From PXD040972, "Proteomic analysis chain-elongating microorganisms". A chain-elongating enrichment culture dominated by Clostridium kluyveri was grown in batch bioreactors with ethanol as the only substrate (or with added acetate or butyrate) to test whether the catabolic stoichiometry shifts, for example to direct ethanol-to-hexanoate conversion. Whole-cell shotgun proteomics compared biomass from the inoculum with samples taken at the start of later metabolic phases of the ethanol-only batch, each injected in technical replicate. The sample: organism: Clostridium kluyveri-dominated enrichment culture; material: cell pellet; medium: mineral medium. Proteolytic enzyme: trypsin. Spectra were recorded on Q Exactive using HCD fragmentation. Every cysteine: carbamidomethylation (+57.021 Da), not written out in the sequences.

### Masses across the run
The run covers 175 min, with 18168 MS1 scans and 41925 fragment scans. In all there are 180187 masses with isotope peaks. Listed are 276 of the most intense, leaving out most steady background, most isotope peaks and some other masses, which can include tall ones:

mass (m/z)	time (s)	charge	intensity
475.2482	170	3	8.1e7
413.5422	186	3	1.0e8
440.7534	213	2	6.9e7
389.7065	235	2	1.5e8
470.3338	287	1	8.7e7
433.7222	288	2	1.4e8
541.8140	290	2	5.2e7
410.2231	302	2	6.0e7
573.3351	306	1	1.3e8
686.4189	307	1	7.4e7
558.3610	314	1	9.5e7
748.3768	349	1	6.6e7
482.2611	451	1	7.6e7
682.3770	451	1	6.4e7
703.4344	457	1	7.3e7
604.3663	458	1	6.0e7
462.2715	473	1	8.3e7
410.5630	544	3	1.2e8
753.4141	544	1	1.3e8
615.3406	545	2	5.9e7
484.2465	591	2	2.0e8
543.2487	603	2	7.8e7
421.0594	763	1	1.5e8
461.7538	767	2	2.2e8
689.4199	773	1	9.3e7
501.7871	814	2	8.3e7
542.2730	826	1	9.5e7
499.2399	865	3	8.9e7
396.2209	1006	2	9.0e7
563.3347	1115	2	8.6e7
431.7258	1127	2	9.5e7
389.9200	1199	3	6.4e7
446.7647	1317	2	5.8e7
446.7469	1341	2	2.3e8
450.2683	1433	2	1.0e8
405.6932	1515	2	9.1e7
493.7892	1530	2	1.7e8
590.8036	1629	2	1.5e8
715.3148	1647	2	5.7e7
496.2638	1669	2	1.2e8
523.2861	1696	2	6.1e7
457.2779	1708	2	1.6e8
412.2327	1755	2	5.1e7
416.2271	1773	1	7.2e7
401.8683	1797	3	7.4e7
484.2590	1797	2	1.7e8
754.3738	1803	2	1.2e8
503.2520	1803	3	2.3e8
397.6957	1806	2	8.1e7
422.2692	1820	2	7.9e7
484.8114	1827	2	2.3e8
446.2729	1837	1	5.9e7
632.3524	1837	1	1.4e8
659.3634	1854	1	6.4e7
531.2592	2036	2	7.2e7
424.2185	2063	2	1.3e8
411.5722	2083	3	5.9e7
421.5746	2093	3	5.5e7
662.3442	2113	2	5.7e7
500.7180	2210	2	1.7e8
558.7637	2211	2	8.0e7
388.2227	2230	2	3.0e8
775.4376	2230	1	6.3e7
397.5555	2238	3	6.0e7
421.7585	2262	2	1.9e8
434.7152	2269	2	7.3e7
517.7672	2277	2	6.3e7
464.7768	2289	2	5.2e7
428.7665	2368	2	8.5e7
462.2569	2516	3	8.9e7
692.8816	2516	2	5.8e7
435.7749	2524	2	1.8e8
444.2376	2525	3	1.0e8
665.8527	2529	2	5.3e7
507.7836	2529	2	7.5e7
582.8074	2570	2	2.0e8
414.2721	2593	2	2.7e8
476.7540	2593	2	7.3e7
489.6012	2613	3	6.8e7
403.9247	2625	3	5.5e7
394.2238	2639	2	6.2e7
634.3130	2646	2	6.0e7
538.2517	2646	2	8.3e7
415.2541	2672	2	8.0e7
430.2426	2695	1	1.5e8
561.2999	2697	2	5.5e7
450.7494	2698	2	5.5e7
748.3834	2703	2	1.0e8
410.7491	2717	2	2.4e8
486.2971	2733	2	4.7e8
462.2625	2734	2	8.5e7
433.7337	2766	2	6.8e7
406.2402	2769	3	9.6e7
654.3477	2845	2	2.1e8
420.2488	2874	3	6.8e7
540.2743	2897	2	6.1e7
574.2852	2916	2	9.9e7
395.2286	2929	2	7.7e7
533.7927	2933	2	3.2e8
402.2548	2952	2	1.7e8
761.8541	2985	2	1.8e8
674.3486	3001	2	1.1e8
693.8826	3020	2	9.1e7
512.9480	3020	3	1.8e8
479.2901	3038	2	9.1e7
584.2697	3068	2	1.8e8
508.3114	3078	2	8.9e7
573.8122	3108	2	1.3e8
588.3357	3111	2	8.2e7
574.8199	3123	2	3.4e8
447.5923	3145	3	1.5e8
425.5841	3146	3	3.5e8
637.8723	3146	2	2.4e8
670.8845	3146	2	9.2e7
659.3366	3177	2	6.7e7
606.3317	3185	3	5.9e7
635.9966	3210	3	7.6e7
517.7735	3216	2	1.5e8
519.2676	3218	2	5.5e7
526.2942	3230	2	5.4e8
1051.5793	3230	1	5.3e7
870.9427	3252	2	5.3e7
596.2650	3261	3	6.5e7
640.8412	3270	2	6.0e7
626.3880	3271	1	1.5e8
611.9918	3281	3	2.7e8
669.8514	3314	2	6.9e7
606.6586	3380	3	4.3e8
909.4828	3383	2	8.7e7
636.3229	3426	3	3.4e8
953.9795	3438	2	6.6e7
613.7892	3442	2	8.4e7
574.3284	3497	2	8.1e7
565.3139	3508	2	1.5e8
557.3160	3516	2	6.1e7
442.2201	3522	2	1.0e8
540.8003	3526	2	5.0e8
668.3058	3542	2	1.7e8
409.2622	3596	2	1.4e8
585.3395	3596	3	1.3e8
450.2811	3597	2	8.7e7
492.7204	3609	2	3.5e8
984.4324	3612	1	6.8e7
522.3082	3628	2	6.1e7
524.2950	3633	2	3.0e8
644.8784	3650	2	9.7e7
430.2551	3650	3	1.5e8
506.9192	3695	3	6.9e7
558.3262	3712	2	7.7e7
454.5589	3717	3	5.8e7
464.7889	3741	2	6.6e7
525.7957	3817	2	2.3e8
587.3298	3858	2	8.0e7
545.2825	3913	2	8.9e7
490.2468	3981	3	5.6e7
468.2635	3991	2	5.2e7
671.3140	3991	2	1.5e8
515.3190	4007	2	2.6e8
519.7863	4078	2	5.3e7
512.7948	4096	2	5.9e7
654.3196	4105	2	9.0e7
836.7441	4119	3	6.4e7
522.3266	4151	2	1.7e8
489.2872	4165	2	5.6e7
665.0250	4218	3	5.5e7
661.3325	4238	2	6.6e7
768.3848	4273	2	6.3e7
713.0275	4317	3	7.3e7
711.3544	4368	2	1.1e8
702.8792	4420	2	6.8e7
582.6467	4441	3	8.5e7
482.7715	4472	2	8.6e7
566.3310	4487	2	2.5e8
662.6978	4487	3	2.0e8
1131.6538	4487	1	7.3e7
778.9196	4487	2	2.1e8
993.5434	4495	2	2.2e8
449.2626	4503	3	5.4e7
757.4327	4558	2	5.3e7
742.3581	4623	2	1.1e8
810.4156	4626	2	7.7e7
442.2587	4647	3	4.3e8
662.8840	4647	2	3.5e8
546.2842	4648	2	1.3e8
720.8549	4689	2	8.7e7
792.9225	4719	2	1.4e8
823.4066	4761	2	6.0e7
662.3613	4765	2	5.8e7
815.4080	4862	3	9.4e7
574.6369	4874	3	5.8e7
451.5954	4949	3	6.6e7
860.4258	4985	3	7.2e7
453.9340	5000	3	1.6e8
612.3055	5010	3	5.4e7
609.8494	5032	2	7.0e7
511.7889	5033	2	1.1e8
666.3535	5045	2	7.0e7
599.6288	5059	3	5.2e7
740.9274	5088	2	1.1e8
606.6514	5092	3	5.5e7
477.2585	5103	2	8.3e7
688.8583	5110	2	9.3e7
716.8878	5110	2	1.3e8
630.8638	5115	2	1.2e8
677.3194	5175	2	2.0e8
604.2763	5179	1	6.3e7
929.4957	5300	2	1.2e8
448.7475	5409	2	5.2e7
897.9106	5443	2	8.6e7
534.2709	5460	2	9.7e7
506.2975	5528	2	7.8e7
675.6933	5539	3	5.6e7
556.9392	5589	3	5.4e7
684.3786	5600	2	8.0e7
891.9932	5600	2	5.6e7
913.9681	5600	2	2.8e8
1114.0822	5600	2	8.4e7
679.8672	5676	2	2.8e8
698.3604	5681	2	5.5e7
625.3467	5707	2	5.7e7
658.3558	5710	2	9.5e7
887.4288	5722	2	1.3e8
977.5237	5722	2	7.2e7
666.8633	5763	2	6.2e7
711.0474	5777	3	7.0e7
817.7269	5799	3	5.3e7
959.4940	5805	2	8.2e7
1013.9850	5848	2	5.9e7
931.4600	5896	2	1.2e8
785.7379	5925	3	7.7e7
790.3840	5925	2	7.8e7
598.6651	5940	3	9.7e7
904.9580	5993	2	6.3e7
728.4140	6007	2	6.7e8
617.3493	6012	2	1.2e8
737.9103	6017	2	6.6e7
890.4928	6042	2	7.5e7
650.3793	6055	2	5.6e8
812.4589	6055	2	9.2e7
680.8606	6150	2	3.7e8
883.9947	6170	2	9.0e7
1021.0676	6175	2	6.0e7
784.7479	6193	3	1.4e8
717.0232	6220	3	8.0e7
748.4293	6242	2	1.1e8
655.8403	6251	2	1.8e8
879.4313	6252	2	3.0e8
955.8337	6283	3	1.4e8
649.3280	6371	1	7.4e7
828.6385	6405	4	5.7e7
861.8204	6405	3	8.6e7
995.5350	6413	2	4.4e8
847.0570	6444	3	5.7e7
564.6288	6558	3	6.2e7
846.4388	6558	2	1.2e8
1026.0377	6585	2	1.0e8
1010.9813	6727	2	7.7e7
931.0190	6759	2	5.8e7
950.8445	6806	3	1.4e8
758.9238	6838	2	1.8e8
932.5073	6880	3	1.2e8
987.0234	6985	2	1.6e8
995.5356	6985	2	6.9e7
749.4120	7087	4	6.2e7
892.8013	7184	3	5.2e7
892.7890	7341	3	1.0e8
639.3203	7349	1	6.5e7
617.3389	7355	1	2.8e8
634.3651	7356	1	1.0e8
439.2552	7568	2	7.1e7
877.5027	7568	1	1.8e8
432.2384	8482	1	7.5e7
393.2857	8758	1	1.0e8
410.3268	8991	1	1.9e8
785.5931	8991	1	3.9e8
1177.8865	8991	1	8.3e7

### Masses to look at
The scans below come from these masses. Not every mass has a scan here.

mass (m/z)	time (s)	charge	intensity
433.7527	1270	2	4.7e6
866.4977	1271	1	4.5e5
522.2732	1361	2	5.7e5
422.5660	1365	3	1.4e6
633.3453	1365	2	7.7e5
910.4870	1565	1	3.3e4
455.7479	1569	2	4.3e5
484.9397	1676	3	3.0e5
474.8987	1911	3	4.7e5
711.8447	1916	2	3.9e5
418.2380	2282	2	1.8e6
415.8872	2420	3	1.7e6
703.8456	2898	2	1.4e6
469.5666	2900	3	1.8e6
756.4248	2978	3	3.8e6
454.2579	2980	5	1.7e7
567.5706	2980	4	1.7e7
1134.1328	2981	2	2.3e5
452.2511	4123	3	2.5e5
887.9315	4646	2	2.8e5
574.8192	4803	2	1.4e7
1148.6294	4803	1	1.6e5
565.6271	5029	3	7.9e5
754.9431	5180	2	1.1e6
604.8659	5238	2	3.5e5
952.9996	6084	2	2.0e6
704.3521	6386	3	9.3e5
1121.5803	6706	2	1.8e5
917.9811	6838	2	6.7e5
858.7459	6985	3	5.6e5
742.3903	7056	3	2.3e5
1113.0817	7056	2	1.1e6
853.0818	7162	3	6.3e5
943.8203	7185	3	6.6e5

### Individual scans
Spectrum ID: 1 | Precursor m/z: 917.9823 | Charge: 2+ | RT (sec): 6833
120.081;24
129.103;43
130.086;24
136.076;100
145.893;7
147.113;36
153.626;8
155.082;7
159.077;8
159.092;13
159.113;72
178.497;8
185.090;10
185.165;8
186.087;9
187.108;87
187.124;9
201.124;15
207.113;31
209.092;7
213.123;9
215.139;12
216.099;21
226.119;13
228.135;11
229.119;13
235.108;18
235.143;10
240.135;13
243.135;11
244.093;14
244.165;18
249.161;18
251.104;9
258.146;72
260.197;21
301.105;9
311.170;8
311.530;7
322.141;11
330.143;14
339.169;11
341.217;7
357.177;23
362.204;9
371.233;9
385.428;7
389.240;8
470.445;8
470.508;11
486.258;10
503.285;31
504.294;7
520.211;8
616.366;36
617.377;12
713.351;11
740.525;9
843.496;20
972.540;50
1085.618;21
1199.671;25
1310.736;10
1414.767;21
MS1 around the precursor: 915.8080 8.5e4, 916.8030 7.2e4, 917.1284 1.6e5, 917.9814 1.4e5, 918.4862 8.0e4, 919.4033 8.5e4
Hits:
1) SVAYSQNIENILNEIK - high, 99%
Peak assignments:
mz,ion
129.103,y1-H2O
130.086,y1-NH3
136.076,Imm-Y
147.113,y1
159.113,a2
187.108,b2
207.113,int. AY-CO
215.139,int. IE-CO
216.099,int. SQ
228.135,int. NI
235.108,int. AY
240.135,b3-H2O
243.135,int. IE
244.093,int. EN
251.104,int. YS
258.146,b3
260.197,y2
322.141,int. AYS
330.143,int. SQN
339.169,int. NIE-H2O
341.217,int. NIL
357.177,int. NIE
371.233,y3-H2O
389.240,y3
486.258,y4-NH3
503.285,y4
616.366,y5
843.496,y7
972.540,y8
1085.618,y9
1199.671,y10
1414.767,y12

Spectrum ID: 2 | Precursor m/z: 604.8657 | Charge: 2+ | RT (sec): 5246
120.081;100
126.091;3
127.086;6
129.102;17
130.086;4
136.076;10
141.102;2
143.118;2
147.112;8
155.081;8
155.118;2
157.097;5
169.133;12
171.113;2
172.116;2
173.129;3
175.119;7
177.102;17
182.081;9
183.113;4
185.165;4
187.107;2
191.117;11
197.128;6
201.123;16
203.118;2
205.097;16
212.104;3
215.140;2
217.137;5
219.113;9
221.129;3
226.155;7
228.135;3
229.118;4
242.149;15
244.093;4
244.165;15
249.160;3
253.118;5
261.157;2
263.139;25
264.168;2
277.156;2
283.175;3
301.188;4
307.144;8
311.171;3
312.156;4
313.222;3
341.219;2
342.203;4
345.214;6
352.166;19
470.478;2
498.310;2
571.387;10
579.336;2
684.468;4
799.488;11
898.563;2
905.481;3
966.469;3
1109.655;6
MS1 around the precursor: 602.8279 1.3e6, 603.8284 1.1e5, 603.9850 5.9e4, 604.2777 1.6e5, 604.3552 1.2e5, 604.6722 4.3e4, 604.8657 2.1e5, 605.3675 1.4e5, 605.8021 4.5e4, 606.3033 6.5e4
Hits:
1) VGGPVDILLTPK - high, 99%
Peak assignments:
mz,ion
129.102,a2
130.086,y1-NH3
147.112,y1
157.097,b2
226.155,y2-H2O
244.165,y2
283.175,a4
311.171,b4
345.214,y3
498.310,y9++
571.387,y5
684.468,y6
799.488,y7
898.563,y8
1109.655,y11

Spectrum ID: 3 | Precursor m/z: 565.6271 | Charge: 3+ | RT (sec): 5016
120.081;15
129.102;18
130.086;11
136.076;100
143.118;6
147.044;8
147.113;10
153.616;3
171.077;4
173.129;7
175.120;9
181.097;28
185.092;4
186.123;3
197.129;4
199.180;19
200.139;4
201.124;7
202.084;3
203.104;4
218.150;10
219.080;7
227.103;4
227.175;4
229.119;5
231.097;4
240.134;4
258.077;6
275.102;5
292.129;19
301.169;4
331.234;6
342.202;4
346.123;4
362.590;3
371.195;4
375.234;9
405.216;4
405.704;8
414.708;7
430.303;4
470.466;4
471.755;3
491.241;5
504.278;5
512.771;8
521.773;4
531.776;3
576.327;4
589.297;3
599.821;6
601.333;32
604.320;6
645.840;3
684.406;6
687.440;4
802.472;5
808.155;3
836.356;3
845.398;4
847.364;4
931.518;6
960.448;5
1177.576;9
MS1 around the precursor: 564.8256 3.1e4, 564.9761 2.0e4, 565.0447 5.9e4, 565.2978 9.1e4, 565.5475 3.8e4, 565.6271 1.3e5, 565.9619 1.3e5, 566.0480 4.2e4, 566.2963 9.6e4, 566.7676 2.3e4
Hits:
1) YQLIDMEDEKVLAK - high, 99%
Peak assignments:
mz,ion
129.102,y1-H2O
130.086,y1-NH3
136.076,Imm-Y
147.113,y1
200.139,y2-H2O
201.124,y2-NH3
218.150,y2
275.102,b2-NH3
292.129,b2
331.234,y3
342.202,int. LID
405.216,b3
430.303,y4
531.776,y9++
589.297,y10++
645.840,y11++
687.440,y6
802.472,y7
931.518,y8
1177.576,y10

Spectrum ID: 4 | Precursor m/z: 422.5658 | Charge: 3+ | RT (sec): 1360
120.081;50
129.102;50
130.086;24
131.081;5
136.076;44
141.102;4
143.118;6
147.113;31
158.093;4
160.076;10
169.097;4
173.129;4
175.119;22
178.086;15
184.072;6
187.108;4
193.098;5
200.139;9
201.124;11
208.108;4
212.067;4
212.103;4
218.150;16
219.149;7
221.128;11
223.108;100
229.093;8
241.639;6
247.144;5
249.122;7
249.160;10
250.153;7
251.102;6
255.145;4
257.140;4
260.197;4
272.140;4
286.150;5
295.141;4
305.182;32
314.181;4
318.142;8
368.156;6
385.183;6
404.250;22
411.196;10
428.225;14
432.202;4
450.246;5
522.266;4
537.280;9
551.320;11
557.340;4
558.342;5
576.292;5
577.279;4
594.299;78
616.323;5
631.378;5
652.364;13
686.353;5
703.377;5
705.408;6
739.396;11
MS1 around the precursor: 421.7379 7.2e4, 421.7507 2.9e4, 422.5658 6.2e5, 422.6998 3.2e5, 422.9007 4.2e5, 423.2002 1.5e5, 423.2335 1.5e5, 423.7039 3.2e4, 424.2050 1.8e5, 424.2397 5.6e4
Hits:
1) AKNNVSTFVSAK - high, 99%
Peak assignments:
mz,ion
120.081,Imm-F
129.102,y1-H2O
130.086,y1-NH3
147.113,y1
200.139,b2
201.124,y2-NH3
218.150,y2
255.145,b5-H2O++
305.182,y3
314.181,b3
404.250,y4
411.196,b4-NH3
428.225,b4
551.320,y5
652.364,y6
739.396,y7

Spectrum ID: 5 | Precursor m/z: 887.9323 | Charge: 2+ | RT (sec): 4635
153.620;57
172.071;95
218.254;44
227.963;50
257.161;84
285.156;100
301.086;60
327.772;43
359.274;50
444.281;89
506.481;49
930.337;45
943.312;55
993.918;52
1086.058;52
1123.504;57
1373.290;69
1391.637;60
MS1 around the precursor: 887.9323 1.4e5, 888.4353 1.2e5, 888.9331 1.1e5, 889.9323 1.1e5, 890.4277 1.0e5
Hits:
1) GNIVSMTGDGVNDAPSLK - low, 60%
Peak assignments:
mz,ion
172.071,b2
257.161,a3
285.156,b3
444.281,y4
1391.637,y14

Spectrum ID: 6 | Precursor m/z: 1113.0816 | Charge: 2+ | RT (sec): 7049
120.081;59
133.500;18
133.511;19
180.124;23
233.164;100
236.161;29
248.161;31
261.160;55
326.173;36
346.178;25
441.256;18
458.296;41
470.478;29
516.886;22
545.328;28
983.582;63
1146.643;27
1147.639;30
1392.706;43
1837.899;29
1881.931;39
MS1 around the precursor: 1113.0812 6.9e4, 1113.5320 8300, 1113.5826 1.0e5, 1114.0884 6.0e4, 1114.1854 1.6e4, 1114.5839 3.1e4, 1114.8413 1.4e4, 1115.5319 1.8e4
Hits:
1) FIQPTFVMDYPVEISPLTK - fairly high, 90%
Peak assignments:
mz,ion
120.081,Imm-F
233.164,a2
248.161,y2
261.160,b2
326.173,int. PVE
346.178,int. PTF
458.296,y4
545.328,y5
983.582,y9
1146.643,y10
1147.639,y10 M+1
1392.706,y12

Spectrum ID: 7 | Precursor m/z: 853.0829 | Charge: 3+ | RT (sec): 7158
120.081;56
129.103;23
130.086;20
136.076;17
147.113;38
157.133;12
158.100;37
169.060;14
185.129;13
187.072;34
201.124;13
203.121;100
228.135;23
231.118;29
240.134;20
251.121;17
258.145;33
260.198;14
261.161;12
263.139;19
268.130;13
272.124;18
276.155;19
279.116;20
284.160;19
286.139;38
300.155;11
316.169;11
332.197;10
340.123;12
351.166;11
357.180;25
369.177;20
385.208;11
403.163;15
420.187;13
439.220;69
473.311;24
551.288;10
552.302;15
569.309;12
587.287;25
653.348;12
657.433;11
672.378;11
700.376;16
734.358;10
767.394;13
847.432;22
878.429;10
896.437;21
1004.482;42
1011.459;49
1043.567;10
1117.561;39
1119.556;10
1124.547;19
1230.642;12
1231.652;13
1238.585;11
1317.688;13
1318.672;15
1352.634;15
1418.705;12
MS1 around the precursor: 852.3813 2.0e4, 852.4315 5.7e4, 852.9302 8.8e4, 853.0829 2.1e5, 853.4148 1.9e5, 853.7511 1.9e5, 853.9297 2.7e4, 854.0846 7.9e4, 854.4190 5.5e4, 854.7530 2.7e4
Hits:
1) MVGDLAIFMVQNNLDENTIYEK - high, 99%
Peak assignments:
mz,ion
120.081,Imm-F
129.103,y1-H2O
130.086,y1-NH3
136.076,Imm-Y
147.113,y1
157.133,int. LA-CO
185.129,int. LA
203.121,a2
228.135,int. VQ
231.118,b2
251.121,int. FM-CO
258.145,y2-H2O
261.161,int. IF
272.124,int. VGD
276.155,y2
279.116,int. FM
286.139,int. GDL
300.155,int. DLA
332.197,int. AIF
357.180,int. GDLA
385.208,int. VGDL
403.163,b4
439.220,y3
552.302,y4
587.287,b6
653.348,y5
672.378,a7
700.376,b7
767.394,y6
847.432,b8
878.429,y7-H2O
896.437,y7
1011.459,y8
1124.547,y9
1238.585,y10
1352.634,y11

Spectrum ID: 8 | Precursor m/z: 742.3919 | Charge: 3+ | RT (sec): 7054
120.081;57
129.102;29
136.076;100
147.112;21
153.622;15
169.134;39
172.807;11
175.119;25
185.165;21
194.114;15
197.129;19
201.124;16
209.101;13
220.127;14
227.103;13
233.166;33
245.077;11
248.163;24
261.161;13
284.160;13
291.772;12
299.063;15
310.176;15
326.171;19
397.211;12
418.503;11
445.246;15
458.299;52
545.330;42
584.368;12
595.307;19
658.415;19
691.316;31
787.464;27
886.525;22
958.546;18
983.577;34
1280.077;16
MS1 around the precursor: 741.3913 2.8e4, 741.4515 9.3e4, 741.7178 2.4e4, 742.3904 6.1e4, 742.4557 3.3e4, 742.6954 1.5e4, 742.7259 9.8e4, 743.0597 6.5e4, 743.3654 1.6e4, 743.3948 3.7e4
Same neutral mass as scan 6, in a different charge state and at about the same time. Recurring here: scan 6's b2, y2, y4, y5 and y9.
Hits:
1) FIQPTFVMDYPVEISPLTK - high, 99%
Peak assignments:
mz,ion
120.081,Imm-F
129.102,y1-H2O
136.076,Imm-Y
147.112,y1
169.134,int. PV-CO
197.129,int. PV
201.124,int. IS
233.166,a2
248.163,y2
261.161,b2
326.171,int. PVE
445.246,int. PTFV
458.299,y4
545.330,y5
658.415,y6
691.316,int. PTFVMD
787.464,y7
886.525,y8
983.577,y9

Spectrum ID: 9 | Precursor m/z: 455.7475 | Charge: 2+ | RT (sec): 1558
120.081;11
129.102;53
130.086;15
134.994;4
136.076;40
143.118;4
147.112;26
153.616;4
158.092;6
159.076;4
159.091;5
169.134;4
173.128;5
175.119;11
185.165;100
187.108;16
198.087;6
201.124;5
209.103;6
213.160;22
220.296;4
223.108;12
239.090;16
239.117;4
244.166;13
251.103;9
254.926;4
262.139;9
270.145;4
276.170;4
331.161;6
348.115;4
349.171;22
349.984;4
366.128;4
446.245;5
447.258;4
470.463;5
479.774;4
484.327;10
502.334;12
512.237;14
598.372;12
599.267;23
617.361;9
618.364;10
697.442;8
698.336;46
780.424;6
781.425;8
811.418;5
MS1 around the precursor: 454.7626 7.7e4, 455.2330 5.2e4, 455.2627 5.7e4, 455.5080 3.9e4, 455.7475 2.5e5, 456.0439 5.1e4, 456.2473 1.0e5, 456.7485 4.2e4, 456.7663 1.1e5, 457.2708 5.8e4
Hits:
1) VIVSYSDK - high, 99%
Peak assignments:
mz,ion
129.102,y1-H2O
130.086,y1-NH3
136.076,Imm-Y
147.112,y1
185.165,a2
187.108,int. VS
213.160,b2
223.108,int. SY-CO
251.103,int. SY
262.139,y2
331.161,y3-H2O
349.171,y3
366.128,int. YSD
512.237,y4
599.267,y5
698.336,y6
811.418,y7

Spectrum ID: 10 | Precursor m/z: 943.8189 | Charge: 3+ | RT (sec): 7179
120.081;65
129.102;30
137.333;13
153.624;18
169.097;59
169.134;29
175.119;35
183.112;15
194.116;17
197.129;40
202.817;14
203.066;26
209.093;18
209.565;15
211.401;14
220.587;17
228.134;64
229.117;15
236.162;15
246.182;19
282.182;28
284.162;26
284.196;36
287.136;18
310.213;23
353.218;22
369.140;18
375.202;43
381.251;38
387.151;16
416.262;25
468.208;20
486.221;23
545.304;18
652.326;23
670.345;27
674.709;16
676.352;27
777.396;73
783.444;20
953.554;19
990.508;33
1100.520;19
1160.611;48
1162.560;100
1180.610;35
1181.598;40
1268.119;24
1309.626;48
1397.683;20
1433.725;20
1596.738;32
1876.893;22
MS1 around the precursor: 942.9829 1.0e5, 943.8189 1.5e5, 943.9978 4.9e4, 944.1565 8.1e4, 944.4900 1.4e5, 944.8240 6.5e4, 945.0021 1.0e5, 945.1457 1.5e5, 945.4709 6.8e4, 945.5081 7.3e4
Hits:
1) SDSPVIAIVAPAITGQFGDNVTMEQLR - high, 99%
Peak assignments:
mz,ion
120.081,Imm-F
175.119,y1
203.066,b2
282.182,int. PAI
284.162,int. SPV
284.196,int. VIA
287.136,int. TGQ
310.213,int. PVI
353.218,int. APAI
369.140,b4-H2O
381.251,int. PVIA
387.151,b4
416.262,y3
468.208,b5-H2O
486.221,b5
545.304,y4
652.326,b7-H2O
670.345,b7
676.352,y5
777.396,y6
990.508,y8
1162.560,y10
1309.626,y11

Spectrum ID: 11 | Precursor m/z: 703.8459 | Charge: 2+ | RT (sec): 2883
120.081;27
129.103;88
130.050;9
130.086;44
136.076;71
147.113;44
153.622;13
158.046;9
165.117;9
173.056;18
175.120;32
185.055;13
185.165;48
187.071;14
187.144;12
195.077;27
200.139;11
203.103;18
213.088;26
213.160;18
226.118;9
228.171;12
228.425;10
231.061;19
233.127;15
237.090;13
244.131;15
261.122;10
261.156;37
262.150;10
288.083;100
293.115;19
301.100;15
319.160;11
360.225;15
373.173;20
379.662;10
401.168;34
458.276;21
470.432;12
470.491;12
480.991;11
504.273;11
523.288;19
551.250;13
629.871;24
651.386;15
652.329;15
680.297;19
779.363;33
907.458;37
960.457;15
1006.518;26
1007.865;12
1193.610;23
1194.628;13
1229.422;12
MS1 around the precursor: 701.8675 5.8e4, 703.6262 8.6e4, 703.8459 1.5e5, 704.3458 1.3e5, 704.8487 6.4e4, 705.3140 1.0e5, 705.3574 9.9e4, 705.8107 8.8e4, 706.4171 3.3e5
Hits:
1) DGDLVKVETMGDK - high, 99%
Peak assignments:
mz,ion
129.103,y1-H2O
130.086,y1-NH3
147.113,y1
173.056,b2
244.131,y2-H2O
288.083,b3
319.160,y3
373.173,a4
401.168,b4
551.250,y5
680.297,y6
779.363,y7
907.458,y8
1006.518,y9

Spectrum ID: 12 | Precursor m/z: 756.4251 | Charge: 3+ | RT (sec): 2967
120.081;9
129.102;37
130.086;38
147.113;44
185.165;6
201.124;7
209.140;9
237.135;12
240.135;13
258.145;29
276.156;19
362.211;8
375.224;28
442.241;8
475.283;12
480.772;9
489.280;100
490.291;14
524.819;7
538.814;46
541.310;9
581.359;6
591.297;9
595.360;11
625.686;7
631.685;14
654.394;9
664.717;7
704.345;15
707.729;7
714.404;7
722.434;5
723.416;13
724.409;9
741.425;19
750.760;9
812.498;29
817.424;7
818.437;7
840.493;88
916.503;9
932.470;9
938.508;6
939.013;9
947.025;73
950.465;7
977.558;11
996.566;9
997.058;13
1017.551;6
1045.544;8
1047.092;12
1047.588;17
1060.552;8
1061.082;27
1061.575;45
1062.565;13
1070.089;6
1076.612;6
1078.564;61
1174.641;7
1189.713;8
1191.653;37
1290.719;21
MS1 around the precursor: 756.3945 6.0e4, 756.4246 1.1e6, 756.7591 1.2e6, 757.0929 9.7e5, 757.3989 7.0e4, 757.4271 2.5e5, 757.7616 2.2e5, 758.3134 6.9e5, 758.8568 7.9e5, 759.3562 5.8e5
Hits:
1) RVGEVISVHVIPRPHTDVEK - fairly high, 90%
2) RVGELVSVHVIPRPHTDVEK - very low, 10%
Peak assignments (best match):
mz,ion
120.081,b2-NH3++
129.102,y1-H2O
130.086,y1-NH3
147.113,y1
201.124,int. IS
209.140,int. VH-CO
237.135,int. VH
258.145,y2-H2O
276.156,y2
362.211,b7-H2O++
375.224,y3
442.241,b4
480.772,b9-NH3++
489.280,b9++
538.814,b10++
541.310,b5
591.297,y5
595.360,b11++
654.394,b6
704.345,int. PRPHTD
723.416,b7-H2O
741.425,b7
812.498,a8
840.493,b8
938.508,b17-NH3++
939.013,b17-NH3++ M+1
947.025,b17++
977.558,b9
996.566,b18++
1060.552,y9-H2O
1061.082,b19++
1061.575,b19++ M+1
1076.612,b10
1078.564,y9
1189.713,b11
1191.653,y10
1290.719,y11

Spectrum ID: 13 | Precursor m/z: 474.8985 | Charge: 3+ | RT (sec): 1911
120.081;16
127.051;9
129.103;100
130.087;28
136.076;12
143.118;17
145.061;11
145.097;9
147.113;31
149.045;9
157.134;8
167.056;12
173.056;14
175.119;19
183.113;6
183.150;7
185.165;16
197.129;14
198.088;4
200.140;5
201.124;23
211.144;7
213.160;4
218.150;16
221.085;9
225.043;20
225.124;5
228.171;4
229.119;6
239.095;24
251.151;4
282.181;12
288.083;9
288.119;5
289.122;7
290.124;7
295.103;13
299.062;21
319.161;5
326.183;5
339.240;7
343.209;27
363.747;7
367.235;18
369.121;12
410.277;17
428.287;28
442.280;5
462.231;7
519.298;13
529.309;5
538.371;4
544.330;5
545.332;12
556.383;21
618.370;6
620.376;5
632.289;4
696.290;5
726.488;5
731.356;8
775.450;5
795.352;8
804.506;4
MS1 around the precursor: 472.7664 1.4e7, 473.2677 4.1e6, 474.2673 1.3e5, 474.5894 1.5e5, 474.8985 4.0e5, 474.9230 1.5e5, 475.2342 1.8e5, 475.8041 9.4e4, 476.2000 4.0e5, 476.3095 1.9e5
Compared with scan 11, this peptide measures about 16.00 Da heavier. Recurring here: scan 11's b2, b3, y1 and y3. Shifted by that mass: that scan's y6 to 696.290, y7 to 795.352.
Hits:
1) DGDLVKVETM[+15.9949]GDK - fairly high, 90%
Peak assignments:
mz,ion
129.103,y1-H2O
130.087,y1-NH3
145.061,a2
147.113,y1
173.056,b2
288.083,b3
319.161,y3
462.231,y8++
632.289,y6-CH4SO
696.290,y6
731.356,y7-CH4SO
795.352,y7

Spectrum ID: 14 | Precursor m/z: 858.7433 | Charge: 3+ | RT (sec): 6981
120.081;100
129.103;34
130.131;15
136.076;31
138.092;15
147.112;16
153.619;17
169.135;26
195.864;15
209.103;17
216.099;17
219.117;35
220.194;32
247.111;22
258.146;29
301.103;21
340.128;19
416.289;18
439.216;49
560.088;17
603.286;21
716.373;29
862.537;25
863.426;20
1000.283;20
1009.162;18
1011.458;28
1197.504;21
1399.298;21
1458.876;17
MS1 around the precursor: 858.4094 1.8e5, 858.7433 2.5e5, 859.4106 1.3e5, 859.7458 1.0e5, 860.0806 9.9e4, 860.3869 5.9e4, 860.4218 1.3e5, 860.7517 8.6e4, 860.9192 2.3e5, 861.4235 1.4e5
Hits:
1) M[+15.9949]VGDLAIFMVQN[+0.9840]NLDENTIYEK - very low, 30%
2) M[+15.9949]VGDLAIFMVQNN[+0.9840]LDENTIYEK - very low, 25%
3) M[+15.9949]VGDLAIFMVQNNLDENTIYEK at M+1 - very low, 20%
4) M[+15.9949]VGDLAIFMVQ[+0.9840]NNLDENTIYEK - very low, 10%
Peak assignments (best match):
mz,ion
120.081,Imm-F
129.103,y1-H2O
136.076,Imm-Y
147.112,y1
216.099,int. NT
219.117,a2
247.111,b2
258.146,y2-H2O
439.216,y3
603.286,b6
716.373,b7
863.426,b8
1011.458,y8

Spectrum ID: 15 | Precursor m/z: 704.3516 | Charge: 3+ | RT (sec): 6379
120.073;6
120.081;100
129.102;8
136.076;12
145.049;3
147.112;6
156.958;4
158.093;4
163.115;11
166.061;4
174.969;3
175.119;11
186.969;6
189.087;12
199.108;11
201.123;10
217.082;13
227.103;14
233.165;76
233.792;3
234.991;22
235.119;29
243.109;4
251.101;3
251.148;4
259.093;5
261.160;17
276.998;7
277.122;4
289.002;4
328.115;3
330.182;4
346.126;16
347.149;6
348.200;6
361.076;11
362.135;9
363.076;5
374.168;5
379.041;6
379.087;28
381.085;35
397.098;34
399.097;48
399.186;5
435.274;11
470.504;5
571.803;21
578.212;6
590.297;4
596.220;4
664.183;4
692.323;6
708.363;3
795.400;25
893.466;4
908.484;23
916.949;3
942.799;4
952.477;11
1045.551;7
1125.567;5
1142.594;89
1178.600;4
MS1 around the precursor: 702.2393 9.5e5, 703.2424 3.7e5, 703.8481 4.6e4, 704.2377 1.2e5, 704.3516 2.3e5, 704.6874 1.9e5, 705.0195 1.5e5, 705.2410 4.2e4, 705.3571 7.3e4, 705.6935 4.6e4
Hits:
1) FISEEYSIPHISTGDIFR - fairly high, 90%
Peak assignments:
mz,ion
120.081,Imm-F
136.076,Imm-Y
158.093,y1-NH3
175.119,y1
189.087,int. ST
201.123,int. IS
217.082,int. SE
233.165,a2
235.119,int. PH
251.101,int. YS
251.148,int. HI
259.093,int. EE
261.160,b2
328.115,int. SEE-H2O
330.182,b3-H2O
346.126,int. SEE
435.274,y3
571.803,y10++
590.297,y5-NH3
708.363,y6
795.400,y7
908.484,y8
916.949,y16-H2O++
1045.551,y9
1125.567,y10-NH3
1142.594,y10

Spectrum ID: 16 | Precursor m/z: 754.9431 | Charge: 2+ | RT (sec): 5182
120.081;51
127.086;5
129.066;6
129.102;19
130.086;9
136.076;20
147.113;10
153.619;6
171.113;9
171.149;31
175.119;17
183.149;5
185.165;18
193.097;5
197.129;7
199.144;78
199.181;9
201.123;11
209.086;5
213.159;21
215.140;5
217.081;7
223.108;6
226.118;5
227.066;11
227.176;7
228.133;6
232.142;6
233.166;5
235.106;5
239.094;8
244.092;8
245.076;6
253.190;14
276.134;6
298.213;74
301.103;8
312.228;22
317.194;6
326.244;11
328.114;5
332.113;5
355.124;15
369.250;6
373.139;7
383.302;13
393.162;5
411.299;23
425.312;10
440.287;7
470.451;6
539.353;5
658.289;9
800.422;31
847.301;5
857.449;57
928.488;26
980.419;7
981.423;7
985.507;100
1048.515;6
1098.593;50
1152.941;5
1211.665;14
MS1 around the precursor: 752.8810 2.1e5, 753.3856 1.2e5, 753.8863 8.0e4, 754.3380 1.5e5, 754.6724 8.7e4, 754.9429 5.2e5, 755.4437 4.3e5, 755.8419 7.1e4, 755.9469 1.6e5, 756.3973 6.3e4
Hits:
1) VVVILGAGPSGLEAAR - high, 99%
Peak assignments:
mz,ion
129.066,int. GA
171.113,int. LG
171.149,a2
175.119,y1
185.165,int. VI-CO
199.144,b2
199.181,int. IL-CO
213.159,int. VI
226.118,int. AGP
227.176,int. IL
298.213,b3
312.228,int. VVI
317.194,y3
326.244,int. VIL
383.302,a4
411.299,b4
425.312,int. VVIL
800.422,y8
857.449,y9
928.488,y10
985.507,y11
1098.593,y12
1211.665,y13

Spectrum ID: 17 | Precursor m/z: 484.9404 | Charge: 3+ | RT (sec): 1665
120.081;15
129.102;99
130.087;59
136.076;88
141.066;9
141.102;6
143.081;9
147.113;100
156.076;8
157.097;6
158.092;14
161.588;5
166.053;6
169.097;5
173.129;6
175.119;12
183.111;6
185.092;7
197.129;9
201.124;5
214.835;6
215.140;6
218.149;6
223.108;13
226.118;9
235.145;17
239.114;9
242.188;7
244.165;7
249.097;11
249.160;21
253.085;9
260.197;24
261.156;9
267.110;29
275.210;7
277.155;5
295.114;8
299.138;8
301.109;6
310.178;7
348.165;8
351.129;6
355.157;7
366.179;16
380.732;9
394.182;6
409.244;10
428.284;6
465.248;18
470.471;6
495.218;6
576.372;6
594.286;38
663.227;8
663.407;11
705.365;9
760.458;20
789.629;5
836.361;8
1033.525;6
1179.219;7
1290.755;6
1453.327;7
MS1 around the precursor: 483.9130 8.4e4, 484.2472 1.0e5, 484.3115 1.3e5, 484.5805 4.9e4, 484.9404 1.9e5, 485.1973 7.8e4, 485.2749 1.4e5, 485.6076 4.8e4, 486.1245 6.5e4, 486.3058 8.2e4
Hits:
1) HEVVEVPSSTIKK - high, 99%
Peak assignments:
mz,ion
129.102,y1-H2O
130.087,y1-NH3
147.113,y1
239.114,a2
249.097,b2-H2O
267.110,b2
275.210,y2
348.165,b3-H2O
366.179,b3
380.732,y7++
465.248,b4
576.372,y5
594.286,b5
663.407,y6
760.458,y7

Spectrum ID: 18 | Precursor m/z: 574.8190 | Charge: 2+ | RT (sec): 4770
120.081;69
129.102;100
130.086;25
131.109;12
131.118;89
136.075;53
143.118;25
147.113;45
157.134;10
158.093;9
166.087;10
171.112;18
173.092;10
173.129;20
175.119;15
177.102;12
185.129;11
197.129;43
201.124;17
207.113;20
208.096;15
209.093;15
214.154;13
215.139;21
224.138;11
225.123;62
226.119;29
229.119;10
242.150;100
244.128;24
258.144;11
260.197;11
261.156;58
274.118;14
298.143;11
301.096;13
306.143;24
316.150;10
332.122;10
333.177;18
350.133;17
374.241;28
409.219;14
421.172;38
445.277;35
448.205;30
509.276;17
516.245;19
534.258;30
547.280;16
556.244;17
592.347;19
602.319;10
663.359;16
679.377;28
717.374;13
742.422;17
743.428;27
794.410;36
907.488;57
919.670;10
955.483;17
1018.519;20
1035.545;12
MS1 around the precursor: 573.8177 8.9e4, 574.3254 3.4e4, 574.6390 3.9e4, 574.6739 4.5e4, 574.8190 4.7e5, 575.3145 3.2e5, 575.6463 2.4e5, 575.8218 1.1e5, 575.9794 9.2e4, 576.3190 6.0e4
Hits:
1) IQLDSFALNK - high, 99%
Peak assignments:
mz,ion
120.081,Imm-F
129.102,y1-H2O
130.086,y1-NH3
147.113,y1
157.134,int. AL-CO
185.129,int. AL
201.124,int. LD-CO
214.154,a2
224.138,b2-H2O
225.123,b2-NH3
229.119,int. LD
242.150,b2
244.128,y2-NH3
261.156,y2
298.143,int. LDS-H2O
306.143,int. SFA
316.150,int. LDS
332.122,int. DSF-H2O
350.133,int. DSF
374.241,y3
421.172,int. DSFA
445.277,y4
509.276,y9-H2O++
592.347,y5
679.377,y6
794.410,y7
907.488,y8
1018.519,y9-NH3
1035.545,y9

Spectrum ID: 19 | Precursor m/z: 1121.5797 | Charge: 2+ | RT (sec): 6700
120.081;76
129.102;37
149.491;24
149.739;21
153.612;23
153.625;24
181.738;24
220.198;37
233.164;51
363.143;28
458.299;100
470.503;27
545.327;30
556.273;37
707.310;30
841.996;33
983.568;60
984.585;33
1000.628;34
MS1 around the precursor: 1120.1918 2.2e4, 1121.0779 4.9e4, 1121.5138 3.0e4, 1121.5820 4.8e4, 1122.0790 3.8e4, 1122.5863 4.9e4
Hits:
1) FIQPTFVM[+15.9949]DYPVEISPLTK at M+1 - low, 60%
Peak assignments:
mz,ion
120.081,Imm-F
129.102,y1-H2O
233.164,a2
458.299,y4
545.327,y5
707.310,int. PTFVM[+15.9949]D
983.568,y9

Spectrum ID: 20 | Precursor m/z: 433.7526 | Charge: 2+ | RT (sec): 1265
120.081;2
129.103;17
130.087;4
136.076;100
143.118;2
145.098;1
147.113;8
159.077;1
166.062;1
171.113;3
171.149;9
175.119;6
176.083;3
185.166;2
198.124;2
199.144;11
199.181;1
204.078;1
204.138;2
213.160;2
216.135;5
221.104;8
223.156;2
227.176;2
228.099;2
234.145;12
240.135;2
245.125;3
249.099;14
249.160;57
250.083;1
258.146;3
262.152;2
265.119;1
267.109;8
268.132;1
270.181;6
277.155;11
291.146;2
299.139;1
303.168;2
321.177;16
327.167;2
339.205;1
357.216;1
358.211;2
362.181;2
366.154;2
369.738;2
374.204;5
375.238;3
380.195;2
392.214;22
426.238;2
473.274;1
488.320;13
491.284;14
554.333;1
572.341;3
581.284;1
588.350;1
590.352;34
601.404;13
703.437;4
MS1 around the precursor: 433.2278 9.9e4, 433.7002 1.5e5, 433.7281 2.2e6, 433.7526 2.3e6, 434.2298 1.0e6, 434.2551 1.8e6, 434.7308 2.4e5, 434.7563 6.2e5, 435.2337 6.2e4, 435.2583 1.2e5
Hits:
1) YIVVASSK - high, 99%
Peak assignments:
mz,ion
129.103,y1-H2O
130.087,y1-NH3
136.076,Imm-Y
143.118,int. VA-CO
147.113,y1
159.077,int. AS
171.113,int. VA
171.149,int. VV-CO
185.166,int. IV-CO
199.144,int. VV
213.160,int. IV
216.135,y2-H2O
234.145,y2
240.135,int. VAS-H2O
249.160,a2
258.146,int. VAS
270.181,int. VVA
277.155,b2
303.168,y3-H2O
321.177,y3
357.216,int. VVAS
358.211,b3-H2O
374.204,y4-H2O
392.214,y4
473.274,y5-H2O
491.284,y5
572.341,y6-H2O
590.352,y6
703.437,y7

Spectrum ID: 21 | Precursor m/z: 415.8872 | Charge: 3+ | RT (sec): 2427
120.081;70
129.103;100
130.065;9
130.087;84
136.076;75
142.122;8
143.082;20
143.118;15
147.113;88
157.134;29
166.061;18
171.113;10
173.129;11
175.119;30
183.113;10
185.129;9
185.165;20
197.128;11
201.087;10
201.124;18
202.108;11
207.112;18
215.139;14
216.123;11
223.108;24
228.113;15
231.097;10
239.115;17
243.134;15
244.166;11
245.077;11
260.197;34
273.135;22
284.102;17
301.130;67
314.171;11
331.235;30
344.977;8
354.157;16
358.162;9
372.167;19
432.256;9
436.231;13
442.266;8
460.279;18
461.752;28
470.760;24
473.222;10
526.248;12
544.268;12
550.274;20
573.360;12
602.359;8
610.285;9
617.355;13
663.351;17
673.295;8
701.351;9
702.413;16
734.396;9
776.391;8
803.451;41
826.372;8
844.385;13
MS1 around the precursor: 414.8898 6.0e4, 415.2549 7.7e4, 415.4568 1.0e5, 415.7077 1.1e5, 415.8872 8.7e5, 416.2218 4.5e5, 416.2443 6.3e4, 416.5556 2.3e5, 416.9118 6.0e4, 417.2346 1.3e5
Hits:
1) AAYHTEIEALK - high, 99%
Peak assignments:
mz,ion
129.103,y1-H2O
130.087,y1-NH3
136.076,Imm-Y
143.082,b2
147.113,y1
260.197,y2
314.171,int. IEA
331.235,y3
372.167,int. AYH
442.266,y4-H2O
460.279,y4
461.752,y8-H2O++
470.760,y8++
473.222,int. TEIE
550.274,b10++
573.360,y5
673.295,b6
803.451,y7

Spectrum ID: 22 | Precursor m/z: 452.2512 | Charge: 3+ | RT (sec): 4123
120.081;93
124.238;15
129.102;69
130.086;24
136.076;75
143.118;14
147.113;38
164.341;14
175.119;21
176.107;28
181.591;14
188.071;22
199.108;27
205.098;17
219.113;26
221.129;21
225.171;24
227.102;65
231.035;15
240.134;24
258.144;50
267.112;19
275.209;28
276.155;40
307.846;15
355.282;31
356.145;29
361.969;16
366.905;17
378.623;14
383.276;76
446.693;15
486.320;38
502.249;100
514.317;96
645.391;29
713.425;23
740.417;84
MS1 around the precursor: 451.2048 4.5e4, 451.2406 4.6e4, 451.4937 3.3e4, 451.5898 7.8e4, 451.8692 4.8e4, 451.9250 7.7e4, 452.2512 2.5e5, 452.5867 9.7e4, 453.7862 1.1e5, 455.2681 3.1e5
Hits:
1) RLLMPEIPEEK - high, 99%
Peak assignments:
mz,ion
129.102,y1-H2O
130.086,y1-NH3
147.113,y1
258.144,y2-H2O
276.155,y2
355.282,a3
356.145,int. PEE
383.276,b3
486.320,a4
502.249,y4
514.317,b4
740.417,b6

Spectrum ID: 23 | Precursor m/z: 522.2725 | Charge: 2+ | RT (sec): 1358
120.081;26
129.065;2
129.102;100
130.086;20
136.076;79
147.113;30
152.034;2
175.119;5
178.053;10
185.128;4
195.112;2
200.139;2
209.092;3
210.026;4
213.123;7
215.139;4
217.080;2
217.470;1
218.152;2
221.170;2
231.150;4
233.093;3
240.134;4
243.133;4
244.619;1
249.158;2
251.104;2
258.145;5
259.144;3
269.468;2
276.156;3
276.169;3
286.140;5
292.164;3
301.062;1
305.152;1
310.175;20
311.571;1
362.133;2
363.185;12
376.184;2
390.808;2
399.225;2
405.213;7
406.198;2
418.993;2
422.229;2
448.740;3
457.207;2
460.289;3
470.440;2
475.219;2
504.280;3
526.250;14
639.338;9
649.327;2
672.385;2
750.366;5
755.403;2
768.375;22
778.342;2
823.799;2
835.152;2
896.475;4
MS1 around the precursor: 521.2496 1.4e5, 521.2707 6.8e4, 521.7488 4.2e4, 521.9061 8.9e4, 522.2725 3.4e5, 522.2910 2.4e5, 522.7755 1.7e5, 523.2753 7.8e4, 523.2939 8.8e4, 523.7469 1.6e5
Hits:
1) FKEIYSEK - high, 99%
Peak assignments:
mz,ion
120.081,Imm-F
129.102,y1-H2O
130.086,y1-NH3
136.076,Imm-Y
147.113,y1
215.139,int. EI-CO
217.080,int. SE
233.093,int. YS-H2O
243.133,int. EI
251.104,int. YS
258.145,y2-H2O
259.144,b2-NH3
276.156,y2
276.169,b2
363.185,y3
376.184,b6-NH3++
405.213,b3
406.198,int. EIY
448.740,y7++
526.250,y4
639.338,y5
750.366,y6-H2O
768.375,y6
896.475,y7

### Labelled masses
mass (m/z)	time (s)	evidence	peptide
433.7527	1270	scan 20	YIVVASSK
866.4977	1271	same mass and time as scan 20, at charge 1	YIVVASSK
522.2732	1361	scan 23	FKEIYSEK
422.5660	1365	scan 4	AKNNVSTFVSAK
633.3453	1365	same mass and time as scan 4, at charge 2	AKNNVSTFVSAK
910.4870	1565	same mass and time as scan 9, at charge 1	VIVSYSDK
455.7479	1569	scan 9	VIVSYSDK
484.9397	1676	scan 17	HEVVEVPSSTIKK
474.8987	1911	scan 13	DGDLVKVETM[+15.9949]GDK
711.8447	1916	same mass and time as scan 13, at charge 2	DGDLVKVETM[+15.9949]GDK
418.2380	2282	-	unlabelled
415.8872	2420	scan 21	AAYHTEIEALK
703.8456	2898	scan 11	DGDLVKVETMGDK
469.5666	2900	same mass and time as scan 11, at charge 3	DGDLVKVETMGDK
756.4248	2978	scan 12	RVGEVISVHVIPRPHTDVEK
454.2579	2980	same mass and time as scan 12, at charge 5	RVGEVISVHVIPRPHTDVEK
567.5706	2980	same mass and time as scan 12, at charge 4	RVGEVISVHVIPRPHTDVEK
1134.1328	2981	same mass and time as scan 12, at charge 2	RVGEVISVHVIPRPHTDVEK
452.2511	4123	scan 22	RLLMPEIPEEK
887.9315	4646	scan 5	GNIVSMTGDGVNDAPSLK (uncertain)
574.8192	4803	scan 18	IQLDSFALNK
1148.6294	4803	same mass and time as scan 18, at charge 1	IQLDSFALNK
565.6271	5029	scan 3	YQLIDMEDEKVLAK
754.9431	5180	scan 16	VVVILGAGPSGLEAAR
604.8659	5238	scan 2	VGGPVDILLTPK
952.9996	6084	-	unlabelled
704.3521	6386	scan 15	FISEEYSIPHISTGDIFR
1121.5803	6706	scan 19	FIQPTFVM[+15.9949]DYPVEISPLTK at M+1 (uncertain)
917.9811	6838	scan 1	SVAYSQNIENILNEIK
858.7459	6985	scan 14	M[+15.9949]VGDLAIFMVQN[+0.9840]NLDENTIYEK (uncertain)
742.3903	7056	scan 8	FIQPTFVMDYPVEISPLTK
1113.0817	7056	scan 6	FIQPTFVMDYPVEISPLTK
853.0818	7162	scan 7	MVGDLAIFMVQNNLDENTIYEK
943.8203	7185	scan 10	SDSPVIAIVAPAITGQFGDNVTMEQLR